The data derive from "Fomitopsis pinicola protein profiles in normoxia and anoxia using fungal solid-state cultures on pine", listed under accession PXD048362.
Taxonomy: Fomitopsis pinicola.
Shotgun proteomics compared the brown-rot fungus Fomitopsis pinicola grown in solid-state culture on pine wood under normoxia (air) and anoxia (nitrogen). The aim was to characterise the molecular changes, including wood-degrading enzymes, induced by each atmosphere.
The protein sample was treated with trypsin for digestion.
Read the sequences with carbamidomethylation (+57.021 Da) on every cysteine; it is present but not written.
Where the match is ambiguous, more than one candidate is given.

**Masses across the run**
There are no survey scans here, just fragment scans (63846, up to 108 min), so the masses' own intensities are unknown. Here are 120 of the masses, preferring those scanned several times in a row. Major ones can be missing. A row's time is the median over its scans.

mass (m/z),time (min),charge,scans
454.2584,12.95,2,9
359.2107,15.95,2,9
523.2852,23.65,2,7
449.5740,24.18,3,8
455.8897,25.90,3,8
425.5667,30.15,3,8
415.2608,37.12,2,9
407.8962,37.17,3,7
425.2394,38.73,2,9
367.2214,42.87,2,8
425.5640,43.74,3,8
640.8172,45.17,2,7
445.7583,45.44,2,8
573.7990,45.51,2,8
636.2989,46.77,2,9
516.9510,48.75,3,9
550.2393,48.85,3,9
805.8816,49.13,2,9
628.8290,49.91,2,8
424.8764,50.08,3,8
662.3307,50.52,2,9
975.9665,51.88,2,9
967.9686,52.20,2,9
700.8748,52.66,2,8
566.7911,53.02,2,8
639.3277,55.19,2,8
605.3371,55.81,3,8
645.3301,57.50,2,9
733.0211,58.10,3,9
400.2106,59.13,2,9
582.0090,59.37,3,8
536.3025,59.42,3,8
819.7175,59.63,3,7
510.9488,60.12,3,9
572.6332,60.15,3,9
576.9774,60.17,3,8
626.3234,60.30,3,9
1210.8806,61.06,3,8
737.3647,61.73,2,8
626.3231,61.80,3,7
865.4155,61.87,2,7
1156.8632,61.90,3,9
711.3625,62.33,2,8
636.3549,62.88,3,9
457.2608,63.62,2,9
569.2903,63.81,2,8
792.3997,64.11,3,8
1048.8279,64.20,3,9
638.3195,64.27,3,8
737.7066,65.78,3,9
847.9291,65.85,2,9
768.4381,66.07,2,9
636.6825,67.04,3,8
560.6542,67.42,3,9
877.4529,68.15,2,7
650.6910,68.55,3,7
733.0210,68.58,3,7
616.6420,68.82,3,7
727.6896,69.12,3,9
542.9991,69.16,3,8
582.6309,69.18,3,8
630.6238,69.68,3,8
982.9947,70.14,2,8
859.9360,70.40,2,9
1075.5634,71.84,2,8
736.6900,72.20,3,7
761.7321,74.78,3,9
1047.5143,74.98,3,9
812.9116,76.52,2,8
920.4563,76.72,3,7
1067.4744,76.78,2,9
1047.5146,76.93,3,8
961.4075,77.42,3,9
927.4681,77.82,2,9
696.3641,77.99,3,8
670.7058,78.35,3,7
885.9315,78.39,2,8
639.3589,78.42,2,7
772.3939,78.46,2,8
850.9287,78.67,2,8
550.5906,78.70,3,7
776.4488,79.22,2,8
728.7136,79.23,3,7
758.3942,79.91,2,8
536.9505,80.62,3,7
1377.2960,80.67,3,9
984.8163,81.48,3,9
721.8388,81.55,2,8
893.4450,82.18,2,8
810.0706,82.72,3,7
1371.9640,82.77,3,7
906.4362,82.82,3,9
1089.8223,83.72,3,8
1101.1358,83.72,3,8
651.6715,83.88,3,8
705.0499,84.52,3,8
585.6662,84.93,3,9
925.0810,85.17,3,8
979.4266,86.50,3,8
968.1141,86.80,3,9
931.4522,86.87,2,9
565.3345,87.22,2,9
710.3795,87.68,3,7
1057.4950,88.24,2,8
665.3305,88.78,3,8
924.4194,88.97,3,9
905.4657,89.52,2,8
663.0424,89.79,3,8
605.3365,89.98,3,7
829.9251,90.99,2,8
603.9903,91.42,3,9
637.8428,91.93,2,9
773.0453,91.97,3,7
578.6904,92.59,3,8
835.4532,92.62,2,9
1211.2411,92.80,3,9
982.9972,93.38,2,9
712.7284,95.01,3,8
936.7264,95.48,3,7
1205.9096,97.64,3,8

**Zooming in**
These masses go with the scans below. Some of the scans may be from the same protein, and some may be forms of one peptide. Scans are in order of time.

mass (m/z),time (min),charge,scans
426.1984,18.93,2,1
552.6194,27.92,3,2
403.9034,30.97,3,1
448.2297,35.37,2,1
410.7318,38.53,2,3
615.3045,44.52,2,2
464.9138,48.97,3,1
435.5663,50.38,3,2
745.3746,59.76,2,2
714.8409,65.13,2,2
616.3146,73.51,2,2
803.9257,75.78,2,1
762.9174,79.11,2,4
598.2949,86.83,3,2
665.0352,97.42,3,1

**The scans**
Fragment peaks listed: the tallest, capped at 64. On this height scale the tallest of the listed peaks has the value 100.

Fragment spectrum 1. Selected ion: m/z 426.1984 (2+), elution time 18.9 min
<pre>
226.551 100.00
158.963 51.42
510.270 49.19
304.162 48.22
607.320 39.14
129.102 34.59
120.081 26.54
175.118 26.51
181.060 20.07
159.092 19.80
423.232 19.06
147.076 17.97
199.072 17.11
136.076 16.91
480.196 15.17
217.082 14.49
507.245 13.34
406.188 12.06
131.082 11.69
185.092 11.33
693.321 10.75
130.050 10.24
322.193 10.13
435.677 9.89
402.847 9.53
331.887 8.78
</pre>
Proposed peptides: {"EDPSTFR": 0.99}
From: Protein transport protein SEC23 (FOMPIDRAFT_1167779, S8DYH1, Fomitopsis schrenkii)
Annotation: 120.081 -> F immonium, 175.118 -> y1, 217.082 -> a2, 304.162 -> y5++, 322.193 -> y2, 423.232 -> y3, 510.270 -> y4, 607.320 -> y5

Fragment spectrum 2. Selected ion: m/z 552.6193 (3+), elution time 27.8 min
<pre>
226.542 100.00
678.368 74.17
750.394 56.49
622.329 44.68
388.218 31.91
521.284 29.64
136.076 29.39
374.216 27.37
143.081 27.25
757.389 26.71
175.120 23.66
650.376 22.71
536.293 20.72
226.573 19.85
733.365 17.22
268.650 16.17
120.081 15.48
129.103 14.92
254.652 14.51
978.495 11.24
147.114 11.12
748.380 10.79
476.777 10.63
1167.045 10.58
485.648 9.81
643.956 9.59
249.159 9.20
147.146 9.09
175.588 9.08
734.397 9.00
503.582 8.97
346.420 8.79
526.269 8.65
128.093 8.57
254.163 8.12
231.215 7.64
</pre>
Proposed peptides: {"AAPRPGQPMQTFGAAR": 0.99}
From: Protein transport protein SEC23 (FOMPIDRAFT_1167779, S8DYH1, Fomitopsis schrenkii)
Annotation: 120.081 -> F immonium, 143.081 -> b2, 175.120 -> y1, 254.163 -> internal-PR, 374.216 -> y4, 388.218 -> b8++, 521.284 -> y5, 536.293 -> internal-PRPGQ, 622.329 -> y6, 650.376 -> a7, 678.368 -> b7, 733.365 -> y7-NH3, 748.380 -> y14-H2O++, 750.394 -> y7, 757.389 -> y14++, 978.495 -> y9

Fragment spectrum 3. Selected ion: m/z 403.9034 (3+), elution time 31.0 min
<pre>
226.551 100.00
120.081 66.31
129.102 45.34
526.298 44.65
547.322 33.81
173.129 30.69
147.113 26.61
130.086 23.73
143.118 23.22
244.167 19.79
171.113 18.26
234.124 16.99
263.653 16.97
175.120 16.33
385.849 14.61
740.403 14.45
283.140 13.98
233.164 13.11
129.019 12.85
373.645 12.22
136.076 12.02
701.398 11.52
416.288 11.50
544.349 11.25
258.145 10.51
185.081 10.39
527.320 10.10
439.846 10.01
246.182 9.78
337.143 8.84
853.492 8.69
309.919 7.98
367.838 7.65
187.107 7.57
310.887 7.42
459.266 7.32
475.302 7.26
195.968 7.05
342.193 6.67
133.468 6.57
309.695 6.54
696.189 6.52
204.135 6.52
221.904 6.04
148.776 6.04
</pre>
Proposed peptides: {"VSGLIGHAISAGK": 0.99}
From: Protein transport protein SEC23 (FOMPIDRAFT_1167779, S8DYH1, Fomitopsis schrenkii)
Annotation: 129.102 -> y1-H2O, 130.086 -> y1-NH3, 147.113 -> y1, 187.107 -> b2, 204.135 -> y2, 258.145 -> y3-NH3, 342.193 -> y7++, 459.266 -> b10-H2O++, 527.320 -> b6, 740.403 -> y8, 853.492 -> y9

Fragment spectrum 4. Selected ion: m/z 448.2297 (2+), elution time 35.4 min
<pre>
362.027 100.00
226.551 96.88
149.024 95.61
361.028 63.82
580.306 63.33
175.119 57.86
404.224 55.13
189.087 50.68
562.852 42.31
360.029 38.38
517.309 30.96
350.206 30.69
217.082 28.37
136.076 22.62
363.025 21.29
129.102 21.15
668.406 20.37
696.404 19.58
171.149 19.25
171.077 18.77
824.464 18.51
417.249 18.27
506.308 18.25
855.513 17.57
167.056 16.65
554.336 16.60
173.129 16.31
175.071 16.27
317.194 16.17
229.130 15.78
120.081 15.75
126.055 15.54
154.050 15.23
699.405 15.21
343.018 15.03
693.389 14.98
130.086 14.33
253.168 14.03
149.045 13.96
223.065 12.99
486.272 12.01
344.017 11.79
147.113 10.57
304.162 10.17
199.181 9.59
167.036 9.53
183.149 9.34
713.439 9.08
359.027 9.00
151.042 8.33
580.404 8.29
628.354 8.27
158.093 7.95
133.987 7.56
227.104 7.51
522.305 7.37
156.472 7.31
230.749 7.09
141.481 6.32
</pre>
Proposed peptides: {"DSIYLER": 0.85}
From: alpha-1,2-Mannosidase (FOMPIDRAFT_158032, S8DN03, Fomitopsis schrenkii)
Annotation: 136.076 -> Y immonium, 158.093 -> y1-NH3, 175.071 -> a2, 175.119 -> y1, 304.162 -> y2, 417.249 -> y3, 580.306 -> y4, 693.389 -> y5
Looks chimeric with: SELRPLQISAAR (3+, m/z 447.59): 217.082 -> b2, 317.194 -> y3, 404.224 -> y4, 517.309 -> y5, 696.404 -> b6, 824.464 -> b7

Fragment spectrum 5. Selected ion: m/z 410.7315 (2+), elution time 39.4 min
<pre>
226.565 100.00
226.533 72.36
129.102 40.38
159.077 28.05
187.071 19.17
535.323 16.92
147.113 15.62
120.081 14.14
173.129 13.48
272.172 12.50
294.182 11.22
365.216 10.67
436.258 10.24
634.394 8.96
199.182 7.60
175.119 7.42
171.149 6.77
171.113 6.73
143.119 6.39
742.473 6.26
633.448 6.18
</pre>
Proposed peptides: {"DAVVAAFK": 0.99}
From: alpha-1,2-Mannosidase (FOMPIDRAFT_158032, S8DN03, Fomitopsis schrenkii)
Annotation: 120.081 -> F immonium, 129.102 -> y1-H2O, 147.113 -> y1, 159.077 -> a2, 187.071 -> b2, 294.182 -> y2, 365.216 -> y3, 436.258 -> y4, 535.323 -> y5, 634.394 -> y6

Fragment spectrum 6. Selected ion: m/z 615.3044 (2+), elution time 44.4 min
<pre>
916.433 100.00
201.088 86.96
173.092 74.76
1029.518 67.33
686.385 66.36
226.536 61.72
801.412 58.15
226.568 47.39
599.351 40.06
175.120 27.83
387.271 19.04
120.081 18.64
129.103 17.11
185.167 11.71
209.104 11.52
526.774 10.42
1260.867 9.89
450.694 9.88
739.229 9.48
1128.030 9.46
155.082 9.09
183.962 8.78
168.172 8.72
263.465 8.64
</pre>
Proposed peptides: {"AEIDDSPDVLR": 0.99}
From: Protein transport protein SEC23 (FOMPIDRAFT_1167779, S8DYH1, Fomitopsis schrenkii)
Annotation: 173.092 -> a2, 175.120 -> y1, 201.088 -> b2, 387.271 -> y3, 599.351 -> y5, 686.385 -> y6, 801.412 -> y7, 916.433 -> y8, 1029.518 -> y9

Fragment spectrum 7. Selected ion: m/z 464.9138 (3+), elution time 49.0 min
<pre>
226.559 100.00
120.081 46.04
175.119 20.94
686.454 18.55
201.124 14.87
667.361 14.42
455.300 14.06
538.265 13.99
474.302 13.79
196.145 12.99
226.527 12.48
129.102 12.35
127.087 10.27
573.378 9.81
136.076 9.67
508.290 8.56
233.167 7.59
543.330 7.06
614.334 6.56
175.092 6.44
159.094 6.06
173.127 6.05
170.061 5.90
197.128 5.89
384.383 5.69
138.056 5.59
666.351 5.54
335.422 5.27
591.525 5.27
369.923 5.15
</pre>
Proposed peptides: {"KWVAEQLSFER": 0.80}
From: alpha-1,2-Mannosidase (FOMPIDRAFT_158032, S8DN03, Fomitopsis schrenkii), if the peptide is right
Annotation: 120.081 -> F immonium, 159.094 -> W immonium, 175.119 -> y1, 538.265 -> y4, 614.334 -> b5

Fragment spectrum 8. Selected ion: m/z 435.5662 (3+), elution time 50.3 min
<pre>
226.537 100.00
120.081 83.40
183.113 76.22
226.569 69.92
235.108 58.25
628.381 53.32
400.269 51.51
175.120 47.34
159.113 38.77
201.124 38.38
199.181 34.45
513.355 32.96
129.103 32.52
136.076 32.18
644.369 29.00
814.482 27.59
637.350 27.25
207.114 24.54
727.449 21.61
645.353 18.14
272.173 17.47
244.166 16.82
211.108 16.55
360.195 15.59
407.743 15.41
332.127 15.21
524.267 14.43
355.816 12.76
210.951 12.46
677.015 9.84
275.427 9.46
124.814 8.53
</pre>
Proposed peptides: {"EVDFSVDIPKR": 0.99}
From: alpha-1,2-Mannosidase (FOMPIDRAFT_158032, S8DN03, Fomitopsis schrenkii)
Annotation: 120.081 -> F immonium, 175.120 -> y1, 201.124 -> a2, 211.108 -> b2-H2O, 400.269 -> y3, 407.743 -> y7++, 513.355 -> y4, 628.381 -> y5, 727.449 -> y6, 814.482 -> y7

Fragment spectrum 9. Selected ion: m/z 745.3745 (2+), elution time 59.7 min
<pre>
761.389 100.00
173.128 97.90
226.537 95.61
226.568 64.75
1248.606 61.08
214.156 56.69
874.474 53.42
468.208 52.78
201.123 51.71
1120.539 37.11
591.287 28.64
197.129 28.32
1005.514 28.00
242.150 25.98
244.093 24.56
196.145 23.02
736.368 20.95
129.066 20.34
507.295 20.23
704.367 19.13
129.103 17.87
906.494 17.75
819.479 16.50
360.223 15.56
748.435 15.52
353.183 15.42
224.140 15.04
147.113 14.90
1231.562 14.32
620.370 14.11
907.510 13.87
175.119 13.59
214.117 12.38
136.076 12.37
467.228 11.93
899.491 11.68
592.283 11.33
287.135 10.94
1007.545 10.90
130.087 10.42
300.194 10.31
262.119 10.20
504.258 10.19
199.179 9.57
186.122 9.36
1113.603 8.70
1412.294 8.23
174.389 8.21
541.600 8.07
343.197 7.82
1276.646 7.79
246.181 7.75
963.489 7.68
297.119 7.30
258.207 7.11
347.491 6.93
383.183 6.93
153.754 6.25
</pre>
Proposed peptides: {"QIQDMLGLSSQNR": 0.99}
From: Protein transport protein SEC23 (FOMPIDRAFT_1167779, S8DYH1, Fomitopsis schrenkii)
Annotation: 175.119 -> y1, 214.156 -> a2, 224.140 -> b2-H2O, 242.150 -> b2, 244.093 -> internal-QD, 353.183 -> b3-NH3, 467.228 -> b4-H2O, 468.208 -> b4-NH3, 504.258 -> y4, 591.287 -> y5, 704.367 -> y6, 736.368 -> prec-H2O++, 761.389 -> y7, 874.474 -> y8, 1005.514 -> y9, 1120.539 -> y10, 1231.562 -> y11-NH3, 1248.606 -> y11
Looks chimeric with: TVVNGQTLQNGNTSAQIFNVK (3+, m/z 745.06): 147.113 -> y1, 201.123 -> b2, 246.181 -> y2, 300.194 -> b3, 360.223 -> y3, 507.295 -> y4, 748.435 -> y6

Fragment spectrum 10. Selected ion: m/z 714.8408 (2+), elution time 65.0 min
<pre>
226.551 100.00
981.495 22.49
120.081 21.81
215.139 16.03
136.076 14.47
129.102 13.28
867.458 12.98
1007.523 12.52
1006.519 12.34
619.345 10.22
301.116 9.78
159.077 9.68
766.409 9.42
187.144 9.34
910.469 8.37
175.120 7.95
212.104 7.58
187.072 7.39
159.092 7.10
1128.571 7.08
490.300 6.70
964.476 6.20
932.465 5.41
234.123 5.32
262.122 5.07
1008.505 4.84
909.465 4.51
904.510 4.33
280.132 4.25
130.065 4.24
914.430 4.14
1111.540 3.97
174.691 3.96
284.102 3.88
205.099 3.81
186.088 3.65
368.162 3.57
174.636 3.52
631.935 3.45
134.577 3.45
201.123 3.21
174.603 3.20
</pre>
Proposed peptides: {"DANFNTFETTIR": 0.99}
From: alpha-1,2-Mannosidase (FOMPIDRAFT_158032, S8DN03, Fomitopsis schrenkii)
Annotation: 120.081 -> F immonium, 159.077 -> a2, 175.120 -> y1, 187.072 -> b2, 301.116 -> b3, 490.300 -> y4, 619.345 -> y5, 766.409 -> y6, 867.458 -> y7, 964.476 -> y8-NH3, 981.495 -> y8, 1111.540 -> y9-NH3, 1128.571 -> y9

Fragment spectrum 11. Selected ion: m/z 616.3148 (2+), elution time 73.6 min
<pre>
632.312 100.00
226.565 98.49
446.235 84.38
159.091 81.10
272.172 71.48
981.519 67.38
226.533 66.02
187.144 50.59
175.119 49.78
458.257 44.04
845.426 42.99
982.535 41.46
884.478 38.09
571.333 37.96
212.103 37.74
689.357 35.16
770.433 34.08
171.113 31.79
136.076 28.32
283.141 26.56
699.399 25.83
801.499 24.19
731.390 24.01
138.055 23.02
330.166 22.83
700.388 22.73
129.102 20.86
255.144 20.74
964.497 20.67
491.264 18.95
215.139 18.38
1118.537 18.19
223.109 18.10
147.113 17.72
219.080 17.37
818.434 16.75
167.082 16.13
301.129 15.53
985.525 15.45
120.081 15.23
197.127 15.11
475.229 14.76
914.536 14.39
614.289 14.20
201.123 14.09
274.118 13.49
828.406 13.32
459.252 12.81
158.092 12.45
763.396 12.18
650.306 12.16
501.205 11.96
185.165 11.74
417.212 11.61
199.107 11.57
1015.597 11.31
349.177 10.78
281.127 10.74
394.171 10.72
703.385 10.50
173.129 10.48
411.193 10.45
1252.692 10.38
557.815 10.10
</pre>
Proposed peptides: {"LSWNVWPSSR": 0.99}
From: Protein transport protein SEC23 (FOMPIDRAFT_1167779, S8DYH1, Fomitopsis schrenkii)
Annotation: 158.092 -> y1-NH3, 159.091 -> W immonium, 173.129 -> a2, 175.119 -> y1, 201.123 -> b2, 349.177 -> y3, 446.235 -> y4, 632.312 -> y5, 731.390 -> y6, 828.406 -> y7-NH3, 845.426 -> y7, 1118.537 -> y9
Looks chimeric with: IGGTTYGLTPNAQIWPR (3+, m/z 615.66): 171.113 -> b2, 272.172 -> y2, 571.333 -> y4, 763.396 -> b8, 770.433 -> y6, 884.478 -> y7, 981.519 -> y8

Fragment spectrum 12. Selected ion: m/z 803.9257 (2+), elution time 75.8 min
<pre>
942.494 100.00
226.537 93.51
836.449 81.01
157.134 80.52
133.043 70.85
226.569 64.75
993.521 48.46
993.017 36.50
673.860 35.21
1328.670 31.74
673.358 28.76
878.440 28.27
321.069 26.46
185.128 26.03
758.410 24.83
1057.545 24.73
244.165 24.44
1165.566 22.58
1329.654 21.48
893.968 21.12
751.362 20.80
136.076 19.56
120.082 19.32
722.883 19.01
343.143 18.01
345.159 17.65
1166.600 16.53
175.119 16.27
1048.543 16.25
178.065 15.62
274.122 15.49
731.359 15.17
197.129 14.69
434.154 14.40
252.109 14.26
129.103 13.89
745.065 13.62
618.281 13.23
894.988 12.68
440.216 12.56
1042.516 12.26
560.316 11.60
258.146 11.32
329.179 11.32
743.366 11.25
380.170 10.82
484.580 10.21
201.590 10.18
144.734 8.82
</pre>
Proposed peptides: {"IASGLSSIFLNANDGK": 0.90}
From: alpha-1,2-Mannosidase (FOMPIDRAFT_158032, S8DN03, Fomitopsis schrenkii)
Annotation: 120.082 -> F immonium, 129.103 -> y1-H2O, 157.134 -> a2, 185.128 -> b2, 244.165 -> a3, 329.179 -> b4, 618.281 -> y6, 731.359 -> y7, 878.440 -> y8, 1165.566 -> y11

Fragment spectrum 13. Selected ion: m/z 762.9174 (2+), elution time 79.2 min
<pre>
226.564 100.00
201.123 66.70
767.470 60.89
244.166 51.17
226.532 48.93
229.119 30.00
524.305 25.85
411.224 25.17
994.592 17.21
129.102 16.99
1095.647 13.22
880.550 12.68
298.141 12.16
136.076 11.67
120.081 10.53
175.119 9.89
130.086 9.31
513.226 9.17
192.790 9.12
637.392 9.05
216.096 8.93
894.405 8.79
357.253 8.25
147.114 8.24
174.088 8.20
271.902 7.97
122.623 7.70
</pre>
Proposed peptides: {"DISNTNLPAELLPK": 0.99}
From: Protein transport protein SEC23 (FOMPIDRAFT_1167779, S8DYH1, Fomitopsis schrenkii)
Annotation: 129.102 -> y1-H2O, 130.086 -> y1-NH3, 147.114 -> y1, 201.123 -> a2, 229.119 -> b2, 244.166 -> y2, 298.141 -> b3-H2O, 357.253 -> y3, 411.224 -> internal-LPAE, 513.226 -> b5-H2O, 767.470 -> y7, 880.550 -> y8, 994.592 -> y9, 1095.647 -> y10

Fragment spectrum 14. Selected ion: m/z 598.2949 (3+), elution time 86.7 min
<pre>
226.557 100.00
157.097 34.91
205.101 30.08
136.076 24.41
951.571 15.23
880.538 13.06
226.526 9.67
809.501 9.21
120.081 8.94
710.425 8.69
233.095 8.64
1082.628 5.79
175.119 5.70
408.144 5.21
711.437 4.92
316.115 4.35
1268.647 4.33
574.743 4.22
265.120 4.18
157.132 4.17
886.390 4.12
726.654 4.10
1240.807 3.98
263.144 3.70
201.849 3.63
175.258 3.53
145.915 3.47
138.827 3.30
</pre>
Proposed peptides: {"TMYEDAMAAVTAHLIR": 0.90}
From: alpha-1,2-Mannosidase (FOMPIDRAFT_158032, S8DN03, Fomitopsis schrenkii)
Annotation: 136.076 -> Y immonium, 175.119 -> y1, 205.101 -> a2, 233.095 -> b2, 316.115 -> internal-EDA, 710.425 -> y6, 809.501 -> y7, 880.538 -> y8, 951.571 -> y9, 1082.628 -> y10

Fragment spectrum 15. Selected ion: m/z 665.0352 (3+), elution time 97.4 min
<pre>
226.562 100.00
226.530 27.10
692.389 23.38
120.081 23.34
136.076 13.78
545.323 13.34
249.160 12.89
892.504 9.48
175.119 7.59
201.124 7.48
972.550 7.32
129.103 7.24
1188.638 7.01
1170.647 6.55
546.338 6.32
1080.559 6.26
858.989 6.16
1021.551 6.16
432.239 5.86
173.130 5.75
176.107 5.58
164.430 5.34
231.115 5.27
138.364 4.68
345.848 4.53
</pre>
Proposed peptides: {"YILRPETVESLFIAWR": 0.99}
From: alpha-1,2-Mannosidase (FOMPIDRAFT_158032, S8DN03, Fomitopsis schrenkii)
Annotation: 120.081 -> F immonium, 136.076 -> Y immonium, 173.130 -> internal-TV-CO, 175.119 -> y1, 201.124 -> internal-TV, 249.160 -> a2, 432.239 -> y3, 545.323 -> y4, 546.338 -> b4, 692.389 -> y5, 858.989 -> y14++, 892.504 -> y7, 972.550 -> b8, 1021.551 -> y8, 1188.638 -> b10

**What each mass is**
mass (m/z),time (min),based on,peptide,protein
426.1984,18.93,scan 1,EDPSTFR,Protein transport protein SEC23 (S8DYH1)
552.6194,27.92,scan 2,AAPRPGQPMQTFGAAR,Protein transport protein SEC23 (S8DYH1)
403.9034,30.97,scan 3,VSGLIGHAISAGK,Protein transport protein SEC23 (S8DYH1)
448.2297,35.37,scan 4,DSIYLER,"alpha-1,2-Mannosidase (S8DN03)"
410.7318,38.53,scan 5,DAVVAAFK,"alpha-1,2-Mannosidase (S8DN03)"
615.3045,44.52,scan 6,AEIDDSPDVLR,Protein transport protein SEC23 (S8DYH1)
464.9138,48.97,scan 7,KWVAEQLSFER (uncertain),"alpha-1,2-Mannosidase (S8DN03), if the peptide is right"
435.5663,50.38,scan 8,EVDFSVDIPKR,"alpha-1,2-Mannosidase (S8DN03)"
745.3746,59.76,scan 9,QIQDMLGLSSQNR,Protein transport protein SEC23 (S8DYH1)
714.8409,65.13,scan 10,DANFNTFETTIR,"alpha-1,2-Mannosidase (S8DN03)"
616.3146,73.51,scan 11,LSWNVWPSSR,Protein transport protein SEC23 (S8DYH1)
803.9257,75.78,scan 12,IASGLSSIFLNANDGK,"alpha-1,2-Mannosidase (S8DN03)"
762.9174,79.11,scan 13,DISNTNLPAELLPK,Protein transport protein SEC23 (S8DYH1)
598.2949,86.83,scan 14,TMYEDAMAAVTAHLIR,"alpha-1,2-Mannosidase (S8DN03)"
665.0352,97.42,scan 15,YILRPETVESLFIAWR,"alpha-1,2-Mannosidase (S8DN03)"

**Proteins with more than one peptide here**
- Scans 1, 2, 3, 6, 9, 11 and 13: 7 peptides of Protein transport protein SEC23 (FOMPIDRAFT_1167779, S8DYH1, Fomitopsis schrenkii). These scans cover residues 15-24, 95-108, 195-223, 411-423, 527-537 and 556-562 of its 763 residues.
- Scans 4, 5, 8, 10, 12, 14 and 15: 7 peptides of alpha-1,2-Mannosidase (FOMPIDRAFT_158032, S8DN03, Fomitopsis schrenkii). These scans cover residues 46-64, 132-143, 157-163, 243-258, 293-308 and 439-454 of its 548 residues. Scan 7 may belong here too.